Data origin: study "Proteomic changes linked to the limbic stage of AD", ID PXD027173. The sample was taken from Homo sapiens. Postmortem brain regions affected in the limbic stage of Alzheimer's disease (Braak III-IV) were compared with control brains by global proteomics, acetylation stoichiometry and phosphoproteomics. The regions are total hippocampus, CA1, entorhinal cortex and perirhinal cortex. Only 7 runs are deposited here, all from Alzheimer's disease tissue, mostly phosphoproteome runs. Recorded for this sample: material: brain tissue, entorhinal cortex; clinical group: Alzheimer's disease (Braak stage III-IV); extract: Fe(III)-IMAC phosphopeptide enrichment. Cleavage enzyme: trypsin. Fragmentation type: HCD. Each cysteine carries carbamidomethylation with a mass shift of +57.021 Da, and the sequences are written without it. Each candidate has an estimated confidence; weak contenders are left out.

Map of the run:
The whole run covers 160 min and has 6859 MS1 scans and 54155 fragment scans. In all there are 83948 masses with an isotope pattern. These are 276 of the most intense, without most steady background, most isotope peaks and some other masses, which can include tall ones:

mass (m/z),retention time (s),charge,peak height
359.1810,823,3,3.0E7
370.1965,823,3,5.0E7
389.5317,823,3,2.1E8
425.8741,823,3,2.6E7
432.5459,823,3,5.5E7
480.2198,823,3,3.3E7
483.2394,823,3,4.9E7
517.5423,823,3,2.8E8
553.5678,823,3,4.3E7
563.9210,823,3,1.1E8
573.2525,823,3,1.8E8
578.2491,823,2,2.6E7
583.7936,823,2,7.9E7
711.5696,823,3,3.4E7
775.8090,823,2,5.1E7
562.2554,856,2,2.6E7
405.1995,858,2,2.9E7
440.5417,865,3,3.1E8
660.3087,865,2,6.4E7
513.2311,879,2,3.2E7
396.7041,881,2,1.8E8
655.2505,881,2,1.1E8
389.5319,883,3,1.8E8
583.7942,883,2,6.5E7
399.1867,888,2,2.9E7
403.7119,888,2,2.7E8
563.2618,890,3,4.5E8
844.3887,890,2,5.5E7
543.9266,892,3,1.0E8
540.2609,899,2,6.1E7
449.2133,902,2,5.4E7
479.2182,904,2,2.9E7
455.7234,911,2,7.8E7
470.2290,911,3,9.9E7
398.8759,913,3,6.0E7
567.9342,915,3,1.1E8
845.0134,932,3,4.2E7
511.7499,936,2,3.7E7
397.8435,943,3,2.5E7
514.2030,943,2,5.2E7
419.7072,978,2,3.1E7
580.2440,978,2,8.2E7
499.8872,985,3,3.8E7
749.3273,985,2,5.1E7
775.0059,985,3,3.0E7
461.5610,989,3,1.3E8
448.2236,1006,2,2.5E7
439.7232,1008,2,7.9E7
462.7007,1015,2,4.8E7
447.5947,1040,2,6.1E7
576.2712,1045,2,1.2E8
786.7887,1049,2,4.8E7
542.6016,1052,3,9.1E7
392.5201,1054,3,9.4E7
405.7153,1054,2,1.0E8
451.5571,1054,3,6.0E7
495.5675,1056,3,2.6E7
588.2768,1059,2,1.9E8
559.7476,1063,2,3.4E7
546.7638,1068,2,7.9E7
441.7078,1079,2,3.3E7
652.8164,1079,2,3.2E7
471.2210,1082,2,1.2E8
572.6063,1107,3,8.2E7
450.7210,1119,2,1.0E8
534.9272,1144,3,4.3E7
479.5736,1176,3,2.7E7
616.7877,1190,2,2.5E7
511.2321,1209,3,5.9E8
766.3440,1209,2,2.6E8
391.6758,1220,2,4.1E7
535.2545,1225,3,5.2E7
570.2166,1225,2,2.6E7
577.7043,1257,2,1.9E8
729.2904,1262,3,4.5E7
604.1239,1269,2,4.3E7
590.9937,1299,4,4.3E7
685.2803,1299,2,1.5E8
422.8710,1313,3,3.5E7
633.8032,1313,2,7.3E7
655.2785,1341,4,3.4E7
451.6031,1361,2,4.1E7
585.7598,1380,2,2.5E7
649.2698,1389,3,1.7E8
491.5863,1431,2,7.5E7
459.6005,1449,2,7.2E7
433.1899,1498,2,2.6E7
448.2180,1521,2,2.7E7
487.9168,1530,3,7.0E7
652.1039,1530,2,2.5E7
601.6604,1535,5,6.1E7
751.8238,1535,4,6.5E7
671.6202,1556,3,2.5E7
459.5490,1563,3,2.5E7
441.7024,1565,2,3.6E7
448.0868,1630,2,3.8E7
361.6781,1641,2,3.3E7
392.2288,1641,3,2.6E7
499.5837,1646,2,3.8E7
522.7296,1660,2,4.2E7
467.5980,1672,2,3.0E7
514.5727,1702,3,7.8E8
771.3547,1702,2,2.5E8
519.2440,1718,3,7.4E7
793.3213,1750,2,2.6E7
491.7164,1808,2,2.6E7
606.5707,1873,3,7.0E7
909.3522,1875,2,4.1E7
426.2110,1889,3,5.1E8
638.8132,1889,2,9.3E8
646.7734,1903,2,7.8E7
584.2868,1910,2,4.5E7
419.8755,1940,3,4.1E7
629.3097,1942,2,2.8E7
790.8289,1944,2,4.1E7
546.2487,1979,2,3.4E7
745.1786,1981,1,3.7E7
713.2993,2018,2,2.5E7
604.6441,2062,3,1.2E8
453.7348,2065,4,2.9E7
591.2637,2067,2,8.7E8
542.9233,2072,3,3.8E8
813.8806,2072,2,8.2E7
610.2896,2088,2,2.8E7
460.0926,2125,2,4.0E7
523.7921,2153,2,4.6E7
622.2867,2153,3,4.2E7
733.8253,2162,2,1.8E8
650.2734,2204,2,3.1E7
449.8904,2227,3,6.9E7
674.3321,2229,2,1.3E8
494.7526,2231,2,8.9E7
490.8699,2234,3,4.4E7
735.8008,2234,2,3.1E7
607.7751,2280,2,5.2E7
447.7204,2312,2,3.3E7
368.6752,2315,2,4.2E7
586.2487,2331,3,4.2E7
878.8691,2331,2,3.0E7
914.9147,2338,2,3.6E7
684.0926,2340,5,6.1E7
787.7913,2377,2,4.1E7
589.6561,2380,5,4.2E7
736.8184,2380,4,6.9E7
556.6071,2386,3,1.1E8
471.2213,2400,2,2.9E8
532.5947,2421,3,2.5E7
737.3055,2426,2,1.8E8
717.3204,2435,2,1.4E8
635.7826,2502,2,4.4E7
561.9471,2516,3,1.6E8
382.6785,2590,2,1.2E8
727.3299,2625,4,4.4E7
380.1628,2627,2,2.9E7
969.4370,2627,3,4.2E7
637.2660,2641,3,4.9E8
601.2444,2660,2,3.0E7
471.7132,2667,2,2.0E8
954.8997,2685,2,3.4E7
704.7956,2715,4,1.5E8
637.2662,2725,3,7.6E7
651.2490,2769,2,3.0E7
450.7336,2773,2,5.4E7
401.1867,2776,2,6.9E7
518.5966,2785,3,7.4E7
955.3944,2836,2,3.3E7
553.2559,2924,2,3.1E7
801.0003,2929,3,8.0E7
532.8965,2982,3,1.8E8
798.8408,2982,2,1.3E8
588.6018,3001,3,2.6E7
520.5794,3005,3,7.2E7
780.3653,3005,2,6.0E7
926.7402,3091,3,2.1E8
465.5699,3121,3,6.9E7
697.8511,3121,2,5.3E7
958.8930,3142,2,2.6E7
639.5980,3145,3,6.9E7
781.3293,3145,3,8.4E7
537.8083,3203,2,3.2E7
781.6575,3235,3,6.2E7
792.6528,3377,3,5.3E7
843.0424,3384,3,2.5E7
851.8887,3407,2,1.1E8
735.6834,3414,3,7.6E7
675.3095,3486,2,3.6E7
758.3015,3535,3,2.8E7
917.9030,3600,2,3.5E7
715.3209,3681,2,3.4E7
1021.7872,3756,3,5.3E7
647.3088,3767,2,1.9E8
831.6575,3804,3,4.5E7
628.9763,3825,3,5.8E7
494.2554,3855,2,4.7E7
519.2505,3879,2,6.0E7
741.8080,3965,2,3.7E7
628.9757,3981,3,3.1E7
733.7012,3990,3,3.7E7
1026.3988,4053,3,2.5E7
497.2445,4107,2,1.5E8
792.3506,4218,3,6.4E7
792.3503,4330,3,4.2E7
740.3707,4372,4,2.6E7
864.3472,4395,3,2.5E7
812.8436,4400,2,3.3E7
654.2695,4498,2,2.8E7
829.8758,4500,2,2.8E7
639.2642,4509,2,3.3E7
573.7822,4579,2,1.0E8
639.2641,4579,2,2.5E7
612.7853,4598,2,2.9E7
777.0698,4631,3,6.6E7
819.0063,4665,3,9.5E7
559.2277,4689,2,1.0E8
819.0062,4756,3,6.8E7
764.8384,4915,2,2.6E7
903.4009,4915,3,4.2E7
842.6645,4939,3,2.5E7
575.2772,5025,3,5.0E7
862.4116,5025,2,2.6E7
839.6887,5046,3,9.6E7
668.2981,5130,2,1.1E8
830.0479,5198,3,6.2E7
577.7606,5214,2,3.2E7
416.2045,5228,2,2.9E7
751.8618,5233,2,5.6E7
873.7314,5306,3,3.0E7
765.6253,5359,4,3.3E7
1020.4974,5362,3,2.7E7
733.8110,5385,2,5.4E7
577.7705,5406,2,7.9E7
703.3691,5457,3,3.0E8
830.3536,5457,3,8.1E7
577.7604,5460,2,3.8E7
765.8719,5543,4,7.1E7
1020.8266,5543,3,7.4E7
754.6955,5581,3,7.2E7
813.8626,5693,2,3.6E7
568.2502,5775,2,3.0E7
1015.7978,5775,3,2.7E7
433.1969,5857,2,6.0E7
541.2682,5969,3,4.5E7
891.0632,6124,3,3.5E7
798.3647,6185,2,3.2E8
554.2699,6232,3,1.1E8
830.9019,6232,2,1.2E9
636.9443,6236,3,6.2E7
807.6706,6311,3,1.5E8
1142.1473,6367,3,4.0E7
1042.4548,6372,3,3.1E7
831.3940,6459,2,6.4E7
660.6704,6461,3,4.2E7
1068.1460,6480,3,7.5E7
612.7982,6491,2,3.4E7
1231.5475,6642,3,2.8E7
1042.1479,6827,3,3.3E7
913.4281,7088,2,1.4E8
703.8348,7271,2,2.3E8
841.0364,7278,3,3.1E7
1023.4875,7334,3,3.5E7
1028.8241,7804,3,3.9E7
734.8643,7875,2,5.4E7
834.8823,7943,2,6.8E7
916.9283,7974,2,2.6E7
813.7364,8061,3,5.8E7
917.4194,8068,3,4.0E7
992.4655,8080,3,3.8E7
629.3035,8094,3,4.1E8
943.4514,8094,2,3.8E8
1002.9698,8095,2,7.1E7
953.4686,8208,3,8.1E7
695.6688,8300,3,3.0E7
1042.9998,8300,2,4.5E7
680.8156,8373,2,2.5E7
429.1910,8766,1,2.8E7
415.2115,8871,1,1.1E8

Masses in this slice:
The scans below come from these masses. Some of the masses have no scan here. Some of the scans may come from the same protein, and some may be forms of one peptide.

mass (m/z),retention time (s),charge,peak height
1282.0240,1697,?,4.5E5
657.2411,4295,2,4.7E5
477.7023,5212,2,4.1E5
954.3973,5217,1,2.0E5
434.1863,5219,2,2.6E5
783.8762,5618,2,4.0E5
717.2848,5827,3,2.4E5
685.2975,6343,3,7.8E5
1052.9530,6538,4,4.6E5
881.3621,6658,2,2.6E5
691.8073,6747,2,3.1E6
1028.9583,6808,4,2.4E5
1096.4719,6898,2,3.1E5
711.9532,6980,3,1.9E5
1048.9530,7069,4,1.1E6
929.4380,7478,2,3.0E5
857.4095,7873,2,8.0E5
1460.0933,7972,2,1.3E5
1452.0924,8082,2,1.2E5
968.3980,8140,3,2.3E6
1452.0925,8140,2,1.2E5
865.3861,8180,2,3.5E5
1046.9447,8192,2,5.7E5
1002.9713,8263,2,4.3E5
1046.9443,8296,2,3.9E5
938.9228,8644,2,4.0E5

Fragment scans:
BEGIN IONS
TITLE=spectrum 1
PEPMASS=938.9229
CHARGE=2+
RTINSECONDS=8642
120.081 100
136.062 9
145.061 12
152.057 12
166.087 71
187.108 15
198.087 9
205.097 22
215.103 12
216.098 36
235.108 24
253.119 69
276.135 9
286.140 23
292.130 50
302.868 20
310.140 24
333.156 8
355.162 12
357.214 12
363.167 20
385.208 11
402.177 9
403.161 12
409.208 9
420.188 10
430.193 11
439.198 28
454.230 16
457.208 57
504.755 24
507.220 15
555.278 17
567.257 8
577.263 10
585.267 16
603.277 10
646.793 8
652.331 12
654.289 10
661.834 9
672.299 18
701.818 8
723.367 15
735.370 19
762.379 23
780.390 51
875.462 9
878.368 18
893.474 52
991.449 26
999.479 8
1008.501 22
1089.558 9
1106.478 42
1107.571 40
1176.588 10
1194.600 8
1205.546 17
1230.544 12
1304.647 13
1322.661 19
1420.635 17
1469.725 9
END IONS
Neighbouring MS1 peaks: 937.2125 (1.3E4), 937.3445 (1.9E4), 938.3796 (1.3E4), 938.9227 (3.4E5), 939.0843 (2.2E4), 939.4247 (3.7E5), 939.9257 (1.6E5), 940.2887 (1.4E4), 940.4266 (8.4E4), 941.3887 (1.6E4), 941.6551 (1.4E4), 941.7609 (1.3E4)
Assignments: F immonium (120.081), GS internal (145.061), y1 (166.087), VS internal (187.108), SQ-18 internal (198.087), FG internal (205.097), DV internal (215.103), SQ internal (216.098), y2-18 (235.108), y2 (253.119), QF internal (276.135), b3 (286.140), y3-18 (292.130), y3 (310.140), QFG internal (333.156), a4 (357.214), SQF internal (363.167), b4 (385.208), SQFG internal (420.188), DVSQ internal (430.193), y4-18 (439.198), b5-98 (454.230), y4 (457.208), PTQID internal (555.278), y5-18 (567.257), y5 (585.267), b7-98 (652.331), y6-18 (654.289), y6 (672.299), b8-98 (780.390), b8 (878.368), b9-98 (893.474), b9 (991.449), y9 (999.479), b10-98 (1008.501), b10 (1106.478), b11-98 (1107.571), b12-98 (1194.600), b11 (1205.546), b13-98 (1322.661), b13 (1420.635), b14-98 (1469.725)
Putative peptide: LGDVS[Phospho]PTQIDVSQFGSF
Posterior probability: 0.95
From: Microtubule-associated protein 1B (MAP1B, P46821)

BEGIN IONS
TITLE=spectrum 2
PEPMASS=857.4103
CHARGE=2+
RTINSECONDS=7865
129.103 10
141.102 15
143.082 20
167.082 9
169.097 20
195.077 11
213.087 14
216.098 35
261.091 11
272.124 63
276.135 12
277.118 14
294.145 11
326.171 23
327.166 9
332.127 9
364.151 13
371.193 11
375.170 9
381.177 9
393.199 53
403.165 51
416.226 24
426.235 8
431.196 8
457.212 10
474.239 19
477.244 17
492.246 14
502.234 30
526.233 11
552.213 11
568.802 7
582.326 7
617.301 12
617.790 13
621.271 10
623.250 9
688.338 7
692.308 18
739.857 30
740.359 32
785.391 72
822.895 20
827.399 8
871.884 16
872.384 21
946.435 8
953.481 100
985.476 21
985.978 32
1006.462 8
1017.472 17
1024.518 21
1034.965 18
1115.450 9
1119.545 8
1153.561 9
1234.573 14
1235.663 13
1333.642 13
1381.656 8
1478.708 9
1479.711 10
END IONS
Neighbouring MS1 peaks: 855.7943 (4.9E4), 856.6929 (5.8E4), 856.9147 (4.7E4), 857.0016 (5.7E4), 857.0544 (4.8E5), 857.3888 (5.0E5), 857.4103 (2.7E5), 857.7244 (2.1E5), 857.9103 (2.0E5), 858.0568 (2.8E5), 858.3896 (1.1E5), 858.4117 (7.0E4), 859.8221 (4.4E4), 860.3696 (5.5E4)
Assignments: y2-18 (276.135), y2-17 (277.118), y2 (294.145), y3-17 (364.151), y3 (381.177), b8-17^2 (431.196), b11-98^2 (568.802), b6-98 (582.326), b11^2 (617.790), b9 (1006.462), b10 (1119.545), b11 (1234.573), b12-98 (1235.663), b12 (1333.642)
Putative peptide: KLGDVS[Phospho]PTQIDVSQF
Posterior probability: 0.85
From: Microtubule-associated protein 1B (MAP1B, P46821)

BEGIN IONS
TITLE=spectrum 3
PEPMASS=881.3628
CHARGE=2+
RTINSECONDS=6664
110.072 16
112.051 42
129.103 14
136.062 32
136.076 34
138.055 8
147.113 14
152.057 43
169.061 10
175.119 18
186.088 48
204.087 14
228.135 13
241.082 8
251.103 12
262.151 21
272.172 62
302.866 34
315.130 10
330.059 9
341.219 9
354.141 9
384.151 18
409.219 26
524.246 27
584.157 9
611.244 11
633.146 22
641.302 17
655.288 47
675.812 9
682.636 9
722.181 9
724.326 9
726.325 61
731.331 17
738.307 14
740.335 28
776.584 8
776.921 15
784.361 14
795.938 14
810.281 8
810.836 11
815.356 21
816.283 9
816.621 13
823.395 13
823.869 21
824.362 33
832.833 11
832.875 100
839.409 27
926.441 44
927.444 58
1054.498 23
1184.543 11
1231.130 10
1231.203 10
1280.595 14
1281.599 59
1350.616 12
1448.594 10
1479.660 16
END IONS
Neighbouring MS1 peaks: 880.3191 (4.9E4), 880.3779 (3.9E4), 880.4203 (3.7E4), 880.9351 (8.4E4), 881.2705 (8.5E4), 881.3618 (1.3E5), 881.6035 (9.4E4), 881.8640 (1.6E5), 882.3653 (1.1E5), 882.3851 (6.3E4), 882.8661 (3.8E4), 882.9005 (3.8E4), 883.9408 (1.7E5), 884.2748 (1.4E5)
Assignments: b2-17 (169.061), y1 (175.119), b2 (186.088), y2 (262.151), b3 (315.130), b4-98 (384.151), y3 (409.219), y4 (524.246), y5 (655.288), y6 (726.325), b7-98 (738.307), y7 (839.409), y8 (926.441), y9 (1054.498), y11 (1280.595)
Putative peptide: GQES[Phospho]PEQSLAMDFSR
Posterior probability: 0.99
From: Microtubule-associated protein 1B (MAP1B, P46821)

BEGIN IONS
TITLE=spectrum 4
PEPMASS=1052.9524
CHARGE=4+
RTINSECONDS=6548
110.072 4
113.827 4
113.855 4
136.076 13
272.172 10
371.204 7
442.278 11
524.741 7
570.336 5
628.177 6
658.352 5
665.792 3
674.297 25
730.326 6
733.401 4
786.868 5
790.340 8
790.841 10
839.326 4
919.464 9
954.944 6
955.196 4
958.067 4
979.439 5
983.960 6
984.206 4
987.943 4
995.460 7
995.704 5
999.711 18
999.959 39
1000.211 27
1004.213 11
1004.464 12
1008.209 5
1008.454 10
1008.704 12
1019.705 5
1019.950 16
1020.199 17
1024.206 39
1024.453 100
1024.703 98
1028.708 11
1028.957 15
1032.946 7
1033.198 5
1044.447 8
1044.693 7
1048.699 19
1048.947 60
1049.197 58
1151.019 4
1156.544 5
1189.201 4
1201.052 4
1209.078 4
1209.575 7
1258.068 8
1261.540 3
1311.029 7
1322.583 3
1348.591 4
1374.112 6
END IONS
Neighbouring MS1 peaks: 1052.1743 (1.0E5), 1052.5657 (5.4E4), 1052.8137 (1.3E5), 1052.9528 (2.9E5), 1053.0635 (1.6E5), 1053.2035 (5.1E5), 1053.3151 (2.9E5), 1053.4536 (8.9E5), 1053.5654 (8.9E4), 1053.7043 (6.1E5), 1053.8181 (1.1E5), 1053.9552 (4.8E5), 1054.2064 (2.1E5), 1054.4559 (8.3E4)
Assignments: H immonium (110.072), Y immonium (136.076), y3 (371.204), y9^2 (524.741), b5-17 (628.177), y6 (658.352), y12^2 (674.297), b15-17^2 (786.868), y14-98^2 (790.340), y14-98^2 M+1 (790.841), y14^2 (839.326), p-17^4 (1048.699), p-17^4 M+1 (1048.947), p-17^4 M+2 (1049.197), b22-17^2 (1151.019), b24-17^2 (1258.068), y23-98^2 (1261.540), b13-17 (1322.583)
Putative peptide: QS[Phospho]PDHPTVGAGVLHITENGPTEVDYS[Phospho]PSDM[Oxidation]QDSSLSHK
Posterior probability: 0.55
From: Microtubule-associated protein 1B (MAP1B, P46821), if the peptide is right

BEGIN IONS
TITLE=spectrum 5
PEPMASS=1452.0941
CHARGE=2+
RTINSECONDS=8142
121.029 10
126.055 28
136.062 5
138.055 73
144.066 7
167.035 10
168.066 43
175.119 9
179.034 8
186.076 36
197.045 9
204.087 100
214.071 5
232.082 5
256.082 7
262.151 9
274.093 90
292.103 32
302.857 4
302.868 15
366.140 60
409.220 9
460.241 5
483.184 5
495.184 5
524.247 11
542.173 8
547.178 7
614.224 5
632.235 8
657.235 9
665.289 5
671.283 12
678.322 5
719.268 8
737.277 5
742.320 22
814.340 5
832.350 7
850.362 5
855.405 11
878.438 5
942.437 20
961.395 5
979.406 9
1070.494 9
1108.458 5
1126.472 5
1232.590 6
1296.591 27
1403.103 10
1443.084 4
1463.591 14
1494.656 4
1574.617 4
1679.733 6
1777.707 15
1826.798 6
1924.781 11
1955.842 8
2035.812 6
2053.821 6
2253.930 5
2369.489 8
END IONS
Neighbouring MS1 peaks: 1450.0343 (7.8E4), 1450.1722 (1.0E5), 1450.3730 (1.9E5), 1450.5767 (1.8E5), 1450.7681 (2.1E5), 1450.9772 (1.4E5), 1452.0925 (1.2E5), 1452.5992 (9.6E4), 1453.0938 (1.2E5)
Compared with scan 3, the neutral mass is about 1141.46 Da heavier. Shared peaks include that scan's y1, y2, y3 and y4.
Assignments: y1 (175.119), y2 (262.151), y3 (409.220), y4 (524.247), b6-18 (632.235), y5 (671.283), y6-64 (678.322), b7-18 (719.268), b7 (737.277), y6 (742.320), b8-18 (832.350), b8 (850.362), y7 (855.405), y8-64 (878.438), y8 (942.437), b9-18 (961.395), b9 (979.406), y9 (1070.494), b10-18 (1108.458), b10 (1126.472), y11-64 (1232.590), y11 (1296.591), p-98^2 (1403.103), p-18^2 (1443.084), y12 (1463.591), y13-98 (1494.656), y13-18 (1574.617), y15-98 (1679.733), y15 (1777.707), y16-98 (1826.798), y16 (1924.781), y17-98 (1955.842), y17-18 (2035.812), y17 (2053.821), y19 (2253.930)
Putative peptide: SEQSSMSIEFGQES[Phospho]PEQSLAM[Oxidation]DFSR
Posterior probability: 0.99
From: Microtubule-associated protein 1B (MAP1B, P46821)

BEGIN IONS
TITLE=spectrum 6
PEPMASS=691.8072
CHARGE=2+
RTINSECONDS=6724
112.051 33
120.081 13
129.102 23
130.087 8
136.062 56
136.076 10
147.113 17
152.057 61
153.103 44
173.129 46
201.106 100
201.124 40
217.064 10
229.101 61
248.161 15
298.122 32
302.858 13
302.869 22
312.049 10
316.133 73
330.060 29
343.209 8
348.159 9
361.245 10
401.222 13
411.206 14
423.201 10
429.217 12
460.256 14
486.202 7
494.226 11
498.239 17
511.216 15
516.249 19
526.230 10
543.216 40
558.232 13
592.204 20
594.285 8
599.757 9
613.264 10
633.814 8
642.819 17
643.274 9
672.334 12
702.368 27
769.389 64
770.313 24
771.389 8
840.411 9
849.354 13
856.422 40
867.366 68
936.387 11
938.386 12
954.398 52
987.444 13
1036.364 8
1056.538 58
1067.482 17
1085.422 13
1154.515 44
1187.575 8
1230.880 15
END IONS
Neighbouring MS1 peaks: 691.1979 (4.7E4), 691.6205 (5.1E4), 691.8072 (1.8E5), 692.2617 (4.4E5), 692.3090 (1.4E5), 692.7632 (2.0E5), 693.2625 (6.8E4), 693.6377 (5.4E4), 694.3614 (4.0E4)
Assignments: F immonium (120.081), y1-18 (129.102), y1-17 (130.087), y1 (147.113), SI-28 internal (173.129), a2 (201.106), SI internal (201.124), b2 (229.101), b3-18 (298.122), b3 (316.133), a4 (401.222), b4-18 (411.206), b4 (429.217), y4-98 (460.256), b5-18 (498.239), b5 (516.249), y4 (558.232), p-98^2 (642.819), y6-98 (672.334), y7-98 (769.389), y6 (770.313), y7-18 (849.354), y8-98 (856.422), y7 (867.366), y8-18 (936.387), y8 (954.398), y10-98 (1056.538), y9 (1067.482), y10 (1154.515), y11-98 (1187.575)
Putative peptide: PMSISPPDFS[Phospho]PK
Posterior probability: 0.99
From: Microtubule-associated protein 1B (MAP1B, P46821)

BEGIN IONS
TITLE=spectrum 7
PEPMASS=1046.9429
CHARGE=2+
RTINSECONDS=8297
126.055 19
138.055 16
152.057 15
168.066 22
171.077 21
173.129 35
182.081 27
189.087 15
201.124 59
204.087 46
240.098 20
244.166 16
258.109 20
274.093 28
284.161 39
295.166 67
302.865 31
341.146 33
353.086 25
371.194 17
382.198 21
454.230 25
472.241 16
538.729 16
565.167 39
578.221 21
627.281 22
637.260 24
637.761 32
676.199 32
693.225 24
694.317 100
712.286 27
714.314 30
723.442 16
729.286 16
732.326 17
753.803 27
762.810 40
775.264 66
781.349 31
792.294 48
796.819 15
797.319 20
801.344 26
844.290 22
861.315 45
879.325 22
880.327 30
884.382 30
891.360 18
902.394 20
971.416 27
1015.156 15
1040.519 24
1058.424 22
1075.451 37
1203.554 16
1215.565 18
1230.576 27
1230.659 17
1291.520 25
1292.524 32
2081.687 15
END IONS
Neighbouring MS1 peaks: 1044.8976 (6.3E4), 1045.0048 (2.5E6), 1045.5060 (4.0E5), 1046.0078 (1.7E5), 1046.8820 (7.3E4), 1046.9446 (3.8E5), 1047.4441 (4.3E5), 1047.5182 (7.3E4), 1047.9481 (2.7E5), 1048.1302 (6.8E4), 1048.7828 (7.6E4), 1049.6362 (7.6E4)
Assignments: y1 (182.081), VSP internal (284.161), y2 (295.166), PDQ internal (341.146), b3 (353.086), SPVS internal (371.194), y3 (382.198), b5 (565.167), b6-17 (676.199), b6 (693.225), b7-98 (694.317), b7-17 (775.264), b8-98 (781.349), b7 (792.294), b8-18 (861.315), b8 (879.325), b10-17 (1058.424), b10 (1075.451), b12 (1291.520), b12 M+1 (1292.524)
Putative peptide: QGS[Phospho]PDQVSPVSEMTSTSLY
Posterior probability: 0.99
From: Microtubule-associated protein 1B (MAP1B, P46821)

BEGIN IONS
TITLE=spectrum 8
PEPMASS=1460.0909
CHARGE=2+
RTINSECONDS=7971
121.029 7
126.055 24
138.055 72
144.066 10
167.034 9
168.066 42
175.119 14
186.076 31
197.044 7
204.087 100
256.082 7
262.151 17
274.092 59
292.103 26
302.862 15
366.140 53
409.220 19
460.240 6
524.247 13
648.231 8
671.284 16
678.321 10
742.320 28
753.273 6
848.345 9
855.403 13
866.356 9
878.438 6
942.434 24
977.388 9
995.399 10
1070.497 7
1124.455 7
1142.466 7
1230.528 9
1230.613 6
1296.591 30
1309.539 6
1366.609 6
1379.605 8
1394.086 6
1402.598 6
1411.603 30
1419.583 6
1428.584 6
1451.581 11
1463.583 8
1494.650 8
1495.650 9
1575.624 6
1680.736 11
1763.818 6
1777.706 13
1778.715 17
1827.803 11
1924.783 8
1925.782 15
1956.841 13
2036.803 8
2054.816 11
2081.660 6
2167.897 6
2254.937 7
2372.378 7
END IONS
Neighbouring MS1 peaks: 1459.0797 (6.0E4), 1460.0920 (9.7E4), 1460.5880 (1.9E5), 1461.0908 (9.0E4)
Compared with scan 5, the neutral mass is about 15.99 Da heavier. The peaks in common include scan 5's y6, y7, y8, y9, y11, y12, y15 and y16. Moved by the same mass: that scan's b7 to 753.273, b8 to 866.356, b9 to 995.399, b10 to 1142.466.
Assignments: y1 (175.119), y2 (262.151), y3 (409.220), y4 (524.247), b6-18 (648.231), y5 (671.284), y6-64 (678.321), y6 (742.320), b7 (753.273), b8-18 (848.345), y7 (855.403), b8 (866.356), y8-64 (878.438), y8 (942.434), b9-18 (977.388), b9 (995.399), y9 (1070.497), b10-18 (1124.455), b10 (1142.466), y11 (1296.591), b12-18 (1309.539), p-17^2 (1451.581), y12 (1463.583), y13-98 (1494.650), y13-98 M+1 (1495.650), y15 (1777.706), y15 M+1 (1778.715), y16 (1924.783), y16 M+1 (1925.782), y17-17 (2036.803)
Putative peptide: SEQSSM[Oxidation]SIEFGQES[Phospho]PEQSLAM[Oxidation]DFSR
Posterior probability: 0.99
From: Microtubule-associated protein 1B (MAP1B, P46821)

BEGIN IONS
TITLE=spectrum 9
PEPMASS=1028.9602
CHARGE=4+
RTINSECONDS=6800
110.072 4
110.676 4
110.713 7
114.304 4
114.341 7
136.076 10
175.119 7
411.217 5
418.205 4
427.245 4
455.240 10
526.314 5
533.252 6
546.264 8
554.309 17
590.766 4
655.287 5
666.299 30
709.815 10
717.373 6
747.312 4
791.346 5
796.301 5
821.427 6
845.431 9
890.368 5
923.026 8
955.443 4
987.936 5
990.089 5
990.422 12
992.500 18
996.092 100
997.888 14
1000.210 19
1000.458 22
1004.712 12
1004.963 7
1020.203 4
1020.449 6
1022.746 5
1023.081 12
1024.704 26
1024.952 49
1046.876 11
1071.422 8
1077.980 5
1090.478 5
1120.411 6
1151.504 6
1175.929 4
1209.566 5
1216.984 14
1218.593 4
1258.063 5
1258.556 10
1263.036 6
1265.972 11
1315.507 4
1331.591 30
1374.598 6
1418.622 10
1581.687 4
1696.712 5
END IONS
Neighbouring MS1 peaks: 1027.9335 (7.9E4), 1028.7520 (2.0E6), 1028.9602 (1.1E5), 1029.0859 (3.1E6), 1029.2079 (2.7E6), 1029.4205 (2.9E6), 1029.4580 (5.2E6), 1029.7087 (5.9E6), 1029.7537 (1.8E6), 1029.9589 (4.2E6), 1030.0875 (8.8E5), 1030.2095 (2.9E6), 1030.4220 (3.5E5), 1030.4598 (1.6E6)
Assignments: H immonium (110.072), Y immonium (136.076), y12^2 (666.299), y13^2 (709.815), y14^2 (791.346), p-17^4 (1024.704), p-17^4 M+1 (1024.952), y20^2 (1090.478), b24-17^2 (1258.063), b24-17^2 M+1 (1258.556), y12 (1331.591), y13 (1418.622), y14 (1581.687), y15 (1696.712)
Putative peptide: QS[Phospho]PDHPTVGAGVLHITENGPTEVDYSPSDMQDSSLSHK
Posterior probability: 0.35
Close rivals: QSPDHPTVGAGVLHIT[Phospho]ENGPTEVDYSPSDMQDSSLSHK (0.10); QSPDHPT[Phospho]VGAGVLHITENGPTEVDYSPSDMQDSSLSHK (0.10)
Too few site-determining ions to place the modification firmly.
From: Microtubule-associated protein 1B (MAP1B, P46821), if the peptide is right

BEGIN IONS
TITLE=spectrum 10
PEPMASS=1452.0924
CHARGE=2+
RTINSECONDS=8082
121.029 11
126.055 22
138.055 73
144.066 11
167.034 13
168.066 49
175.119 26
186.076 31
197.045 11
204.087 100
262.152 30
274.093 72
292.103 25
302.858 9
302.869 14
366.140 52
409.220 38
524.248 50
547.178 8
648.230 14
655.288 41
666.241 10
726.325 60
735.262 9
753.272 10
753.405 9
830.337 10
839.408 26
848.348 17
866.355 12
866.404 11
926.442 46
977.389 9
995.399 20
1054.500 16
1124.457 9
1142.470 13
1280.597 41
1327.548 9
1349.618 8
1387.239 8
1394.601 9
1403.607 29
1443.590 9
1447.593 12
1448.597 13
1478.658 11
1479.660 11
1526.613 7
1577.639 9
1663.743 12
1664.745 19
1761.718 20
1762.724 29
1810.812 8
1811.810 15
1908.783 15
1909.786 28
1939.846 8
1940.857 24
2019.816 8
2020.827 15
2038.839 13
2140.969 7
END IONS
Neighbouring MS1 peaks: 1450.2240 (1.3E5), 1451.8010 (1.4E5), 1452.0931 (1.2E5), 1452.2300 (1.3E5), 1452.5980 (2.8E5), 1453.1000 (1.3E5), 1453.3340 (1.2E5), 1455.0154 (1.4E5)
Same precursor as scan 5. A modification may sit on another residue here, which would move the fragments between the two sites. Shared peaks include scan 5's y1, y2, y3 and y4.
Assignments: y1 (175.119), y2 (262.152), y3 (409.220), y4 (524.248), b6-18 (648.230), y5 (655.288), b6 (666.241), y6 (726.325), b7-18 (735.262), b7 (753.272), y7 (839.408), b8-18 (848.348), b8 (866.355), y8 (926.442), b9-18 (977.389), b9 (995.399), y9 (1054.500), b10-18 (1124.457), b10 (1142.470), y11 (1280.597), b12 (1327.548), y12-98 (1349.618), p-17^2 (1443.590), y12 (1447.593), y12 M+1 (1448.597), y13-98 (1478.658), y13-98 M+1 (1479.660), y15-98 (1663.743), y15-98 M+1 (1664.745), y15 (1761.718), y15 M+1 (1762.724), y16-98 (1810.812), y16-98 M+1 (1811.810), y16 (1908.783), y16 M+1 (1909.786), y17-98 (1939.846), y17-18 (2019.816), y17-18 M+1 (2020.827)
Putative peptide: SEQSSM[Oxidation]SIEFGQES[Phospho]PEQSLAMDFSR
Posterior probability: 0.99
From: Microtubule-associated protein 1B (MAP1B, P46821)

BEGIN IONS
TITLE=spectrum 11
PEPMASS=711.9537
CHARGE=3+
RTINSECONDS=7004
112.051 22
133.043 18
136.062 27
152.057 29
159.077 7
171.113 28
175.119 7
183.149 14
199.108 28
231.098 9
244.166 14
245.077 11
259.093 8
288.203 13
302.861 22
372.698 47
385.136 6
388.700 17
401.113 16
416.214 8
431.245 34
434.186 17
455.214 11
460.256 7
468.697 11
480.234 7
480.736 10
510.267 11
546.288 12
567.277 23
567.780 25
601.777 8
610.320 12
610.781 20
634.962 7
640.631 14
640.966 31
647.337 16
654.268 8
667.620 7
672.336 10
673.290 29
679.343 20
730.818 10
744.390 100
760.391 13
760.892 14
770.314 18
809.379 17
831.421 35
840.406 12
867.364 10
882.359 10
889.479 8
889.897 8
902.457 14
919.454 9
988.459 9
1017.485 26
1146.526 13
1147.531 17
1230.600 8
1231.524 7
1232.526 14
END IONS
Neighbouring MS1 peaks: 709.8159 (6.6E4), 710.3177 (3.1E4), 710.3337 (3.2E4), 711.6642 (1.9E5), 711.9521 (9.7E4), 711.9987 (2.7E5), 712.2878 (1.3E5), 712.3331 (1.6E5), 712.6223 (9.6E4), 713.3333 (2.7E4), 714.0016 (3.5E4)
Assignments: C(cam) immonium (133.043), a2 (231.098), y2 (244.166), b2 (259.093), b3-18 (401.113), y7^2 (434.186), y4-98 (460.256), y8-98^2 (468.697), b5-18 (654.268), y6-98 (672.336), y6 (770.314), y14-98^2 (809.379), y7 (867.364), b7-18 (882.359)
Putative peptide: EECPRPMSIS[Phospho]PPDFS[Phospho]PK
Posterior probability: 0.85
From: Microtubule-associated protein 1B (MAP1B, P46821)

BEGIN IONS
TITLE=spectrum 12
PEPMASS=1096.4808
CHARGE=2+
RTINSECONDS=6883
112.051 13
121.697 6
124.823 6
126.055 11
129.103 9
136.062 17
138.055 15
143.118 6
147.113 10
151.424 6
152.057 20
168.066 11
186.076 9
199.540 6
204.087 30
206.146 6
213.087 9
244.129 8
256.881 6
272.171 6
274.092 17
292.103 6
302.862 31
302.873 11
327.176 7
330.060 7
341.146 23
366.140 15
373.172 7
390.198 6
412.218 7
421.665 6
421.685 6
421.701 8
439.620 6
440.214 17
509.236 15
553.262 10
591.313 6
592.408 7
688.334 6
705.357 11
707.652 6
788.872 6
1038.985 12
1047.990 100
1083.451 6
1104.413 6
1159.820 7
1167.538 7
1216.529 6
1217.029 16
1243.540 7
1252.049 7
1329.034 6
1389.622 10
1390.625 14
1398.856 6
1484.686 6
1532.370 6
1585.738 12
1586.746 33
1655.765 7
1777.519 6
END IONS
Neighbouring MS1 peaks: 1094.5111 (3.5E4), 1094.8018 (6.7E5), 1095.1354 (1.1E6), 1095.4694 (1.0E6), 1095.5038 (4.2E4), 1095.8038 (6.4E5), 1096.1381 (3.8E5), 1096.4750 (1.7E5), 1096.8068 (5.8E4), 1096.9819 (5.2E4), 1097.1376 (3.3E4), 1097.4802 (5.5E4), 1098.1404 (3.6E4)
Assignments: y1-18 (129.103), y1 (147.113), b2 (213.087), y2-18 (244.129), b3 (341.146), y3-17 (373.172), y3 (390.198), a4 (412.218), b4 (440.214), b5-98 (509.236), y4 (553.262), b7-98 (705.357), y12 (1389.622), y12 M+1 (1390.625), y14 (1585.738)
Putative peptide: PDQVS[Phospho]PVSEMTSTSLYQDK
Posterior probability: 0.90
From: Microtubule-associated protein 1B (MAP1B, P46821)

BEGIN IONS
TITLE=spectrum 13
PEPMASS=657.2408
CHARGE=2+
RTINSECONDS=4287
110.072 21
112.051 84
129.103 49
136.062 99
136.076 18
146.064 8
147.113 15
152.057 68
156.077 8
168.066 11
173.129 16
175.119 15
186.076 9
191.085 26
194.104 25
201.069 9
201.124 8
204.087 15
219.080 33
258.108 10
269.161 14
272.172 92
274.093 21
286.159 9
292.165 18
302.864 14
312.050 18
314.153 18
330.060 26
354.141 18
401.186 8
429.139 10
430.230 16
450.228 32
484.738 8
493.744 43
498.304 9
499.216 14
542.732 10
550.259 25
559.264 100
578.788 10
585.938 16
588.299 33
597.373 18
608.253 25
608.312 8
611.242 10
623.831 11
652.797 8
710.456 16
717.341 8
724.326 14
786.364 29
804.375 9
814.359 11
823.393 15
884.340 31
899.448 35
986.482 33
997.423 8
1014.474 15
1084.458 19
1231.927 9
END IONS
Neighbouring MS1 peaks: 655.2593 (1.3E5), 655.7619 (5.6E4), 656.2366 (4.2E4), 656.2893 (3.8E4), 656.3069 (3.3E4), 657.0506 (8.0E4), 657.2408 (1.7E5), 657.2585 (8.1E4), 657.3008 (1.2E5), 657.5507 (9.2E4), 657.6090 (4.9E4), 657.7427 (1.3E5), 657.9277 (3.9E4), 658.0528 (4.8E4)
Assignments: y1-18 (129.103), y1 (147.113), a2 (191.085), b2-18 (201.069), b2 (219.080), b3-18 (314.153), b4-98 (401.186), y3 (429.139), y4-98 (430.230), y9-98^2 (499.216), y10-98^2 (542.732), y6-98 (588.299), p-98^2 (608.253), y5-18 (611.242), y7-98 (717.341), y8-98 (884.340), y9-98 (997.423), y10-98 (1084.458)
Putative peptide: MSIS[Phospho]EGTVS[Phospho]DK
Posterior probability: 0.98
From: Microtubule-associated protein 1B (MAP1B, P46821)

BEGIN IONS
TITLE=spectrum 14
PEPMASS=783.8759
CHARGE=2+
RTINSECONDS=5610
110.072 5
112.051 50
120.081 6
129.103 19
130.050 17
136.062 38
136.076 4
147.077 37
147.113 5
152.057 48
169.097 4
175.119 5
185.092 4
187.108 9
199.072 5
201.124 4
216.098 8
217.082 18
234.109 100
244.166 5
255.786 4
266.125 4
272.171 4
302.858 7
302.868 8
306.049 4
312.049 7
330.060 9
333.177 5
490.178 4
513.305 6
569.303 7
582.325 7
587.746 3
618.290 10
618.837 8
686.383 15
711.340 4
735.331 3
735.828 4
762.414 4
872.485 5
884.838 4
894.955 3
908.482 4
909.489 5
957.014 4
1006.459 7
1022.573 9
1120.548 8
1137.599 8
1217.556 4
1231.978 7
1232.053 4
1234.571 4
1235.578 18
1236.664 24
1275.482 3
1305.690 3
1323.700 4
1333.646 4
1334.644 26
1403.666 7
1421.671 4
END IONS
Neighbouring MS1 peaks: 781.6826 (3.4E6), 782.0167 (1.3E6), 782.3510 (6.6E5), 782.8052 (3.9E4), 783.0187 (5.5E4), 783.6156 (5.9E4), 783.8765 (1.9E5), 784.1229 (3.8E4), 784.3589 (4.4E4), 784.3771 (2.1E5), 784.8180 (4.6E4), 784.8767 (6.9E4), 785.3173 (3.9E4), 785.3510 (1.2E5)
Relative to scan 2, the neutral mass is about 147.07 Da lighter. Recurring here: that scan's b9, b11 and b12. Shifted by that mass: scan 2's y2 to 147.077 (y1 here), y3 to 234.109 (y2 here).
Assignments: y1-17 (130.050), y1 (147.077), y2-18 (216.098), y2-17 (217.082), y2 (234.109), y3 (333.177), b5 (513.305), b6-98 (582.325), b9-98 (908.482), b9 (1006.459), b11-17 (1217.556), b11 (1234.571), b12 (1333.646)
Putative peptide: KLGDVS[Phospho]PTQIDVSQ
Posterior probability: 0.85
Close rivals: KLGDVSPT[Phospho]QIDVSQ (0.05)
Too few site-determining ions to place the modification firmly.
From: Microtubule-associated protein 1B (MAP1B, P46821)

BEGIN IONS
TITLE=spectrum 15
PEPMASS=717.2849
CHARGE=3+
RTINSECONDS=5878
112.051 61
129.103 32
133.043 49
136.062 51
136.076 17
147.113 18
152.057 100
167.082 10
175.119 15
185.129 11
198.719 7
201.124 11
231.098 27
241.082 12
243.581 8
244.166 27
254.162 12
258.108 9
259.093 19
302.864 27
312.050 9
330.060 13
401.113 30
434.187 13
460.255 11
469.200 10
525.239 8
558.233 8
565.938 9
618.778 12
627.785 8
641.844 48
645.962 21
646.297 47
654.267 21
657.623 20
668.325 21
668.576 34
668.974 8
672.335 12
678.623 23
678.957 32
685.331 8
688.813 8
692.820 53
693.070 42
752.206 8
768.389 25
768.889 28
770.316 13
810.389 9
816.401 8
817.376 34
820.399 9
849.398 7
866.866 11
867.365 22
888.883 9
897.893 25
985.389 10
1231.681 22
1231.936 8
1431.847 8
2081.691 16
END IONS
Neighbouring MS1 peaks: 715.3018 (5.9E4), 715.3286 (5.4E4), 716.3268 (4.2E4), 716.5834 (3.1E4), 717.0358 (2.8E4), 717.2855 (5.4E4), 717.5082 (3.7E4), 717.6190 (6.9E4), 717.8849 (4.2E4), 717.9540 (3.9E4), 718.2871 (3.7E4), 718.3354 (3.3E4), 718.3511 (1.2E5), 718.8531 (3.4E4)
Relative to scan 11, this peptide measures about 15.99 Da heavier. Recurring here: scan 11's b2, y2, y6, y7 and y7^2.
Assignments: y1-18 (129.103), C(cam) immonium (133.043), y1 (147.113), a2 (231.098), b2-18 (241.082), y2 (244.166), b2 (259.093), b3-18 (401.113), y7^2 (434.187), y4-98 (460.255), y9-98^2 (525.239), y4 (558.233), b5-18 (654.267), y6-98 (672.335), y6 (770.316), y14-98^2 (817.376), y7 (867.365), b8-18 (985.389)
Putative peptide: EECPRPM[Oxidation]SIS[Phospho]PPDFS[Phospho]PK
Posterior probability: 0.90
Close rivals: EECPRPM[Oxidation]S[Phospho]ISPPDFS[Phospho]PK (0.05)
Too few site-determining ions to place the modification firmly.
From: Microtubule-associated protein 1B (MAP1B, P46821)

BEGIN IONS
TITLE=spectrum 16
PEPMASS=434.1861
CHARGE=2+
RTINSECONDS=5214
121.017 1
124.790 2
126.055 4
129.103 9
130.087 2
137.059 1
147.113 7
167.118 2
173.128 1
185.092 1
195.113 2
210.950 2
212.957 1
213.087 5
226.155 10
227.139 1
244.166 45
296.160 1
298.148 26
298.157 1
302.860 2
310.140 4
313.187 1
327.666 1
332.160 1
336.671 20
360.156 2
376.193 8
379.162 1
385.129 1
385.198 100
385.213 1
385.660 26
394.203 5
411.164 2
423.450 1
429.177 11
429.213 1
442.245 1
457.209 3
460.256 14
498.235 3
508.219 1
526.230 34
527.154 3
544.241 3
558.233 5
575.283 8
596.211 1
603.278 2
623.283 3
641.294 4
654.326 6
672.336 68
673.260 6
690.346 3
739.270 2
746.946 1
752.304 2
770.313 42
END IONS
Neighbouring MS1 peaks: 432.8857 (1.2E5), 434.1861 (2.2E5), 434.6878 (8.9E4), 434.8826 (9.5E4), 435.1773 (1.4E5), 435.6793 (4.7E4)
Relative to scan 6, this peptide measures about 515.24 Da lighter. Recurring here: scan 6's y1, y4 and y6.
Assignments: y1-18 (129.103), y1-17 (130.087), y1 (147.113), a2 (167.118), PD-28 internal (185.092), b2 (195.113), PD internal (213.087), y2-18 (226.155), y2-17 (227.139), y2 (244.166), b3 (310.140), y3-98 (313.187), y6-98^2 (336.671), PDF internal (360.156), p-98^2 (385.198), y6^2 (385.660), y3 (411.164), a4 (429.213), b4 (457.209), y4-98 (460.256), b5-98 (526.230), PDFS[Phospho] internal (527.154), y4 (558.233), y5-98 (575.283), b6-98 (623.283), y6-98 (672.336), y5 (673.260), y6-18 (752.304), y6 (770.313)
Putative peptide: PPDFS[Phospho]PK
Posterior probability: 0.99
From: Microtubule-associated protein 1B (MAP1B, P46821)

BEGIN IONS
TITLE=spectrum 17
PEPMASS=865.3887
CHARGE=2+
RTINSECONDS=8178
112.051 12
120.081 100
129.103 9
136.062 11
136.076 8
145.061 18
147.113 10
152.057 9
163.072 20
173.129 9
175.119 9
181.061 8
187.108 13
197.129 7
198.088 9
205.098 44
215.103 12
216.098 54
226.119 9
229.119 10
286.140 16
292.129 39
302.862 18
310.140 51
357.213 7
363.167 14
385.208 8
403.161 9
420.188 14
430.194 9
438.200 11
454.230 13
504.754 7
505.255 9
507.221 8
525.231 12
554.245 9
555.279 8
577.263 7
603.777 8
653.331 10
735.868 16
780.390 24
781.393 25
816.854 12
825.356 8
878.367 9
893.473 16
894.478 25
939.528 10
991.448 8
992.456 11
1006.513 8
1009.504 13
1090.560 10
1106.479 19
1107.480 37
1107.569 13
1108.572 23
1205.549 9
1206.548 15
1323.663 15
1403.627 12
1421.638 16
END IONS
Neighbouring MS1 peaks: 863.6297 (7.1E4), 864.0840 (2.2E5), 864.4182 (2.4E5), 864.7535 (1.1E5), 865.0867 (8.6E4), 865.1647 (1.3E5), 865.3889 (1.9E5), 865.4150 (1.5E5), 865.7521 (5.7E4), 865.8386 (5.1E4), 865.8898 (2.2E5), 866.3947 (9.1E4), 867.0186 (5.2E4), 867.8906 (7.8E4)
Relative to scan 1, this peptide measures about 147.07 Da lighter. Shared peaks include that scan's b3, b4, b8, b9, b10 and b11. Shifted by that mass: scan 1's y3 to 163.072 (y2 here), y4 to 310.140 (y3 here), y5 to 438.200 (y4 here), y6 to 525.231 (y5 here).
Assignments: F immonium (120.081), y2-18 (145.061), y2 (163.072), VS internal (187.108), SQ-18 internal (198.088), FG internal (205.098), DV internal (215.103), SQ internal (216.098), ID internal (229.119), b3 (286.140), y3-18 (292.129), y3 (310.140), a4 (357.213), SQF internal (363.167), b4 (385.208), y4-18 (420.188), DVSQ internal (430.194), y4 (438.200), b5-98 (454.230), y5-18 (507.221), y5 (525.231), PTQID internal (555.279), b8-98 (780.390), b8 (878.367), b9-98 (893.473), b9 (991.448), b10 (1106.479), b11-98 (1107.569), b11 (1205.549)
Putative peptide: LGDVS[Phospho]PTQIDVSQFGS
Posterior probability: 0.90
Close rivals: LGDVSPT[Phospho]QIDVSQFGS (0.05)
Too few site-determining ions to place the modification firmly.
From: Microtubule-associated protein 1B (MAP1B, P46821)

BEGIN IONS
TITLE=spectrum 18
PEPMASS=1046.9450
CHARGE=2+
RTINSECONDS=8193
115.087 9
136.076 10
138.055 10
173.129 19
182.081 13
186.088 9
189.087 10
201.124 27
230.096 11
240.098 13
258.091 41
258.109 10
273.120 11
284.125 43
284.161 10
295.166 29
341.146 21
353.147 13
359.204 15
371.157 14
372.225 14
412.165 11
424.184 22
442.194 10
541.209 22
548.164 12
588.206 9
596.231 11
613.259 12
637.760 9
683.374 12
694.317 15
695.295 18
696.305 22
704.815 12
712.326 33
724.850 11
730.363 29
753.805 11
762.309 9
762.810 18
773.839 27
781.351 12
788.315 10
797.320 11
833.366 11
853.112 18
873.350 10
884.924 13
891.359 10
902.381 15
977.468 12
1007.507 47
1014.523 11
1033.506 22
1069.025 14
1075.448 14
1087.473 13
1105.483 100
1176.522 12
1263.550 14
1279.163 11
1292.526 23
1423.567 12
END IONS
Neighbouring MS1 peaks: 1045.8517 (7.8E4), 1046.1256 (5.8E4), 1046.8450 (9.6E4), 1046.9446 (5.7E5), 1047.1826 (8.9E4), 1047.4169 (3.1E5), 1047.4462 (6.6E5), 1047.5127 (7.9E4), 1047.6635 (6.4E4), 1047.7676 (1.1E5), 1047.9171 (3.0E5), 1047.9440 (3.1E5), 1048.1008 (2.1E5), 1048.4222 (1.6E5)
Same precursor as scan 7, but 2 min earlier. A modification may sit on another residue here, which would move the fragments between the two sites. The peaks in common include that scan's b10, y1 and y2.
Assignments: Y immonium (136.076), y1 (182.081), b2 (186.088), b3 (273.120), y2 (295.166), b4-17 (353.147), b6-17 (596.231), b6 (613.259), b7-18 (694.317), b7-17 (695.295), b7 (712.326), b8-98 (781.351), b10-98 (977.468), b10 (1075.448)
Putative peptide: QGSPDQVS[Phospho]PVSEMTSTSLY
Posterior probability: 0.85
From: Microtubule-associated protein 1B (MAP1B, P46821)

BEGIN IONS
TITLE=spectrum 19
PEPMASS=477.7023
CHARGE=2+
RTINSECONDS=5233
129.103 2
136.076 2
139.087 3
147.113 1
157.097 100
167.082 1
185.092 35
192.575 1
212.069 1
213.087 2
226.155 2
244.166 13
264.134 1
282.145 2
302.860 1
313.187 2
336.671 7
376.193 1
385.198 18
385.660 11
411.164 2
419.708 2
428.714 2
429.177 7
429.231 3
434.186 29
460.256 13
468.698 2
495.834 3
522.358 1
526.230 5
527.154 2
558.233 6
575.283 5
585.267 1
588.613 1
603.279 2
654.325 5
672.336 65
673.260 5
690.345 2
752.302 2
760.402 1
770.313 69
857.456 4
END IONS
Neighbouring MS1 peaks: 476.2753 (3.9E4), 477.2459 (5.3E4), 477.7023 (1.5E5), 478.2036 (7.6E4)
Against scan 16, this peptide measures about 87.03 Da heavier. Shared peaks include that scan's y1, y2, y3, y4, y5, y6 and y6^2. Moved by the same mass: scan 16's b2 to 282.145 (b3 here).
Assignments: y1-18 (129.103), y1 (147.113), a2 (157.097), b2-18 (167.082), b2 (185.092), PD internal (213.087), y2-18 (226.155), y2 (244.166), b3-18 (264.134), b3 (282.145), y3-98 (313.187), y6-98^2 (336.671), y7-98^2 (385.198), y6^2 (385.660), y3 (411.164), p-98^2 (428.714), y7^2 (434.186), y4-98 (460.256), p-18^2 (468.698), b5-18 (526.230), PDFS[Phospho] internal (527.154), y4 (558.233), y5-98 (575.283), y6-98 (672.336), y5 (673.260), y6-18 (752.302), y6 (770.313)
Putative peptide: SPPDFS[Phospho]PK
Posterior probability: 0.99
From: Microtubule-associated protein 1B (MAP1B, P46821)

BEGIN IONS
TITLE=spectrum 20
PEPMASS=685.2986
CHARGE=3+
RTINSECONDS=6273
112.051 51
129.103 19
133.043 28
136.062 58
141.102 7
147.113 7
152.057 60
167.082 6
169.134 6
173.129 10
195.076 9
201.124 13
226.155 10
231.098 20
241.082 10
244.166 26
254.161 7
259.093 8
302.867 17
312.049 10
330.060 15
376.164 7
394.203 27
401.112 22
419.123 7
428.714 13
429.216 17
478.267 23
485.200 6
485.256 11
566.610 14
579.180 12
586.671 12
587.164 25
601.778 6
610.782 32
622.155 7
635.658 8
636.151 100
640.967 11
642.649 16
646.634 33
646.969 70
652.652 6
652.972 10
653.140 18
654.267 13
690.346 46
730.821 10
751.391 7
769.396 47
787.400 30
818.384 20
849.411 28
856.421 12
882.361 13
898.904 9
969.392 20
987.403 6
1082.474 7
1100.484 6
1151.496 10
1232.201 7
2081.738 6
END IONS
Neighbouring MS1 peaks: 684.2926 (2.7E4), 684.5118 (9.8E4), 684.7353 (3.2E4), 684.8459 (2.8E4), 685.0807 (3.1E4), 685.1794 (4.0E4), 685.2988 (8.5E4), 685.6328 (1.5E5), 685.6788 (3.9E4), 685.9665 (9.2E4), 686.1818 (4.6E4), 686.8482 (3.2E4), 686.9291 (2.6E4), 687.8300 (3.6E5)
Relative to scan 11, the neutral mass is about 79.97 Da lighter. The peaks in common include that scan's b2 and y2. Shifted by that mass, divided by the ion's charge: scan 11's y6 to 690.346, y7 to 787.400, y7^2 to 394.203.
Assignments: y1-18 (129.103), C(cam) immonium (133.043), y1 (147.113), y2-18 (226.155), a2 (231.098), b2-18 (241.082), y2 (244.166), b2 (259.093), b6-18^2 (376.164), y7^2 (394.203), b3-18 (401.112), b3 (419.123), y8-98^2 (428.714), PMSI internal (429.216), y4 (478.267), b8-18^2 (485.200), y9-98^2 (485.256), b5-18 (654.267), y6 (690.346), y7-18 (769.396), y7 (787.400), y14^2 (818.384), y15-98^2 (849.411), y8-98 (856.421), b7-18 (882.361), b8-18 (969.392), b8 (987.403), b9-18 (1082.474), b9 (1100.484)
Putative peptide: EECPRPMSIS[Phospho]PPDFSPK
Posterior probability: 0.99
From: Microtubule-associated protein 1B (MAP1B, P46821)

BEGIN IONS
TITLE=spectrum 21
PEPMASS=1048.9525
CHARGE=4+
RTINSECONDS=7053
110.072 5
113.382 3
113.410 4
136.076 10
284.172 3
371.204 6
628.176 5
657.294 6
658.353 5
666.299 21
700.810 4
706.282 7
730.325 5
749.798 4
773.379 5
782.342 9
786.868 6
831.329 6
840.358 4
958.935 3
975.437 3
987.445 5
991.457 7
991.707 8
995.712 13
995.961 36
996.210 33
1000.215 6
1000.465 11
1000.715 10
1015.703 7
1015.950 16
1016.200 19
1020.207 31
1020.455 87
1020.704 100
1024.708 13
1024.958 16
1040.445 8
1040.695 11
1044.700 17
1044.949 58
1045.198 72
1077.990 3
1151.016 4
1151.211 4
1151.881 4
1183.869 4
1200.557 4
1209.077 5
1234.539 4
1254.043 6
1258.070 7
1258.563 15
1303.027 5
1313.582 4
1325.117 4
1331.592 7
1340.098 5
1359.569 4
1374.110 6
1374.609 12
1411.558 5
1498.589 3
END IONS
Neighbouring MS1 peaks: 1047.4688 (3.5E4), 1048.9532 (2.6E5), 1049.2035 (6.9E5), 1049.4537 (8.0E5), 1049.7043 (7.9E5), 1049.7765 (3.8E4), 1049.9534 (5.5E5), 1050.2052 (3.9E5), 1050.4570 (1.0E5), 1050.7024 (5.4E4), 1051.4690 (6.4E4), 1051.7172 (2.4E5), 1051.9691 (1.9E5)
Assignments: H immonium (110.072), Y immonium (136.076), y2 (284.172), y3 (371.204), b5-17 (628.176), y12-18^2 (657.294), y6 (658.353), y12^2 (666.299), y13-98^2 (700.810), y13^2 (749.798), y7 (773.379), y14-98^2 (782.342), b15-17^2 (786.868), y14^2 (831.329), b18-17^2 (958.935), b19-17^2 (987.445), b19^2 (995.961), p-17^4 (1044.700), p-17^4 M+1 (1044.949), p-17^4 M+2 (1045.198), b22-17^2 (1151.016), b23-17^2 (1200.557), y11 (1234.539), b24-17^2 (1258.070), b24-17^2 M+1 (1258.563), y12-18 (1313.582), y12 (1331.592), y13 (1498.589)
Putative peptide: QS[Phospho]PDHPTVGAGVLHITENGPTEVDYS[Phospho]PSDMQDSSLSHK
Posterior probability: 0.75
Close rivals: QS[Phospho]PDHPTVGAGVLHITENGPTEVDYSPS[Phospho]DMQDSSLSHK (0.10)
Too few site-determining ions to place the modification firmly.
From: Microtubule-associated protein 1B (MAP1B, P46821)

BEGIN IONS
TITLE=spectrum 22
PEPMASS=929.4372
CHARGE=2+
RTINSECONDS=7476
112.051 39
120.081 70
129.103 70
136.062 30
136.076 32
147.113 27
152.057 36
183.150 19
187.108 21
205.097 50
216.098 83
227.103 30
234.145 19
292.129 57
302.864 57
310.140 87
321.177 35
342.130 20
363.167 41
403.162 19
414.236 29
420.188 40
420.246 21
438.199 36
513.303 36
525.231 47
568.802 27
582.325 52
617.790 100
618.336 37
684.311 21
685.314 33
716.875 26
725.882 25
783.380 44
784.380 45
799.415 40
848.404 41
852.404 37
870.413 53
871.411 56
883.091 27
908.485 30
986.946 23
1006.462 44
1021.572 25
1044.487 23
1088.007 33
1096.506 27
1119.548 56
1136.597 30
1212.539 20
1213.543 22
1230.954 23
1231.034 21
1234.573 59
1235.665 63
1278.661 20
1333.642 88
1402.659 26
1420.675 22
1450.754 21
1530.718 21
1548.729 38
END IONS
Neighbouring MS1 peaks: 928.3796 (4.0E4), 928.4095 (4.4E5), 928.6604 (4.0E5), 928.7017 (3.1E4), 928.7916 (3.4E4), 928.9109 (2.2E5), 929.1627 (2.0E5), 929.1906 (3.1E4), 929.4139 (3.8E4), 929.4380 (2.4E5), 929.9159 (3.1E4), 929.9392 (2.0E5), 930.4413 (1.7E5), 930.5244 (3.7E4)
Compared with scan 17, this peptide measures about 128.10 Da heavier. Recurring here: that scan's y3, y4 and y5. Shifted by that mass: that scan's b3 to 414.236 (b4 here), b4 to 513.303 (b5 here), b8 to 1006.462 (b9 here), b9 to 1119.548 (b10 here), b10 to 1234.573 (b11 here).
Assignments: F immonium (120.081), VS internal (187.108), FG internal (205.097), SQ internal (216.098), y3-18 (292.129), y3 (310.140), SQF internal (363.167), b4 (414.236), y4-18 (420.188), y4 (438.199), b5 (513.303), y5 (525.231), b11-98^2 (568.802), b6-98 (582.325), b11^2 (617.790), b12-98^2 (618.336), b14-98^2 (725.882), b15-98^2 (799.415), b15^2 (848.404), y8 (852.404), b9-98 (908.485), b9 (1006.462), b10-98 (1021.572), b10 (1119.548), b11-98 (1136.597), b11 (1234.573), b12-98 (1235.665), b12 (1333.642), b13-18 (1402.659), b13 (1420.675), b14-98 (1450.754), b14-18 (1530.718), b14 (1548.729)
Putative peptide: KLGDVS[Phospho]PTQIDVSQFGS
Posterior probability: 0.98
From: Microtubule-associated protein 1B (MAP1B, P46821)

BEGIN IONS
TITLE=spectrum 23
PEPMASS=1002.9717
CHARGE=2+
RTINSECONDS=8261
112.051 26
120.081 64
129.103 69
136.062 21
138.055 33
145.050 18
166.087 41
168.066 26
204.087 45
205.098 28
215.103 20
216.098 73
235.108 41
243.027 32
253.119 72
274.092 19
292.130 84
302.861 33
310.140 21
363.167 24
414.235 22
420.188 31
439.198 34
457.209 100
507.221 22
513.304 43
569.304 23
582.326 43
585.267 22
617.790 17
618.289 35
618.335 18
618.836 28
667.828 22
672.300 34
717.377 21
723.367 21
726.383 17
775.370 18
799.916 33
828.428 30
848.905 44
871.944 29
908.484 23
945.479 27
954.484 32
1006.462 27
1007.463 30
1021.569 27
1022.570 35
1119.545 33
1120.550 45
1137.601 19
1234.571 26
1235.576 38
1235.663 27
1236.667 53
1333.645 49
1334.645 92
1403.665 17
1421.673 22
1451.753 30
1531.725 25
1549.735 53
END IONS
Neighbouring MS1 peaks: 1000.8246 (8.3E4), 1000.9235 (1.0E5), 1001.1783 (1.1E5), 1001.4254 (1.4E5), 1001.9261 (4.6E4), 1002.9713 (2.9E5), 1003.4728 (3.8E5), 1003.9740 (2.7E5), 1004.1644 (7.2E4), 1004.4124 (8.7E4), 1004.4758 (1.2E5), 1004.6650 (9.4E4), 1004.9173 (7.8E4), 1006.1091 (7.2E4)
Compared with scan 1, this peptide measures about 128.10 Da heavier. Recurring here: that scan's y1, y2, y3, y4, y5 and y6. Moved by the same mass: scan 1's b3 to 414.235 (b4 here), b4 to 513.304 (b5 here), b8 to 1006.462 (b9 here), b9 to 1119.545 (b10 here), b10 to 1234.571 (b11 here).
Assignments: F immonium (120.081), y1 (166.087), FG internal (205.098), DV internal (215.103), SQ internal (216.098), y2-18 (235.108), y2 (253.119), y3-18 (292.130), y3 (310.140), SQF internal (363.167), b4 (414.235), SQFG internal (420.188), y4-18 (439.198), y4 (457.209), b5 (513.304), b6-98 (582.326), y5 (585.267), b11^2 (617.790), b12-98^2 (618.335), y6 (672.300), b9-98 (908.484), b9 (1006.462), b9 M+1 (1007.463), b10-98 (1021.569), b10-98 M+1 (1022.570), b10 (1119.545), b10 M+1 (1120.550), b11 (1234.571), b11 M+1 (1235.576), b12-98 (1235.663), b12 (1333.645)
Putative peptide: KLGDVS[Phospho]PTQIDVSQFGSF
Posterior probability: 0.98
From: Microtubule-associated protein 1B (MAP1B, P46821)

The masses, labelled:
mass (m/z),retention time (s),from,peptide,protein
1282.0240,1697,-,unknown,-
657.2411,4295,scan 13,MSIS[Phospho]EGTVS[Phospho]DK,MAP1B
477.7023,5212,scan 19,SPPDFS[Phospho]PK,MAP1B
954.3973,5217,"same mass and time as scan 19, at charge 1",SPPDFS[Phospho]PK,MAP1B
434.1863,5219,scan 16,PPDFS[Phospho]PK,MAP1B
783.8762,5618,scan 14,KLGDVS[Phospho]PTQIDVSQ (site uncertain),MAP1B
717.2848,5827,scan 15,EECPRPM[Oxidation]SIS[Phospho]PPDFS[Phospho]PK (site uncertain),MAP1B
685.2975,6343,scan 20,EECPRPMSIS[Phospho]PPDFSPK,MAP1B
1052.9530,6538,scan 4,QS[Phospho]PDHPTVGAGVLHITENGPTEVDYS[Phospho]PSDM[Oxidation]QDSSLSHK (uncertain),"MAP1B, if the peptide is right"
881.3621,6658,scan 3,GQES[Phospho]PEQSLAMDFSR,MAP1B
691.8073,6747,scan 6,PMSISPPDFS[Phospho]PK,MAP1B
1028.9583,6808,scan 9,QS[Phospho]PDHPTVGAGVLHITENGPTEVDYSPSDMQDSSLSHK (only a guess),"MAP1B, if the peptide is right"
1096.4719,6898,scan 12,PDQVS[Phospho]PVSEMTSTSLYQDK,MAP1B
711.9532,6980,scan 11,EECPRPMSIS[Phospho]PPDFS[Phospho]PK,MAP1B
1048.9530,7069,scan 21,QS[Phospho]PDHPTVGAGVLHITENGPTEVDYS[Phospho]PSDMQDSSLSHK (site uncertain),MAP1B
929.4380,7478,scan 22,KLGDVS[Phospho]PTQIDVSQFGS,MAP1B
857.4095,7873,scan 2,KLGDVS[Phospho]PTQIDVSQF,MAP1B
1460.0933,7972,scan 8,SEQSSM[Oxidation]SIEFGQES[Phospho]PEQSLAM[Oxidation]DFSR,MAP1B
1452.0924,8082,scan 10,SEQSSM[Oxidation]SIEFGQES[Phospho]PEQSLAMDFSR,MAP1B
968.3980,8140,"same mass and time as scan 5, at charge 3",SEQSSMSIEFGQES[Phospho]PEQSLAM[Oxidation]DFSR,MAP1B
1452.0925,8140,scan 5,SEQSSMSIEFGQES[Phospho]PEQSLAM[Oxidation]DFSR,MAP1B
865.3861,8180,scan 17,LGDVS[Phospho]PTQIDVSQFGS (site uncertain),MAP1B
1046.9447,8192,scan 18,QGSPDQVS[Phospho]PVSEMTSTSLY,MAP1B
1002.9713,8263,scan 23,KLGDVS[Phospho]PTQIDVSQFGSF,MAP1B
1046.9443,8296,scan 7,QGS[Phospho]PDQVSPVSEMTSTSLY,MAP1B
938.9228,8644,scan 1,LGDVS[Phospho]PTQIDVSQFGSF,MAP1B

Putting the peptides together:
- Scans 1, 2, 3, 5, 6, 7, 8, 10, 11, 12, 13, 14, 15, 16, 17, 18, 19, 20, 21, 22 and 23: 16 peptides of Microtubule-associated protein 1B (MAP1B, P46821). These scans cover residues 1436-1457, 1496-1513, 1519-1529, 1611-1627 and 1640-1702 of its 2468 residues. Scans 4 and 9 may belong here too.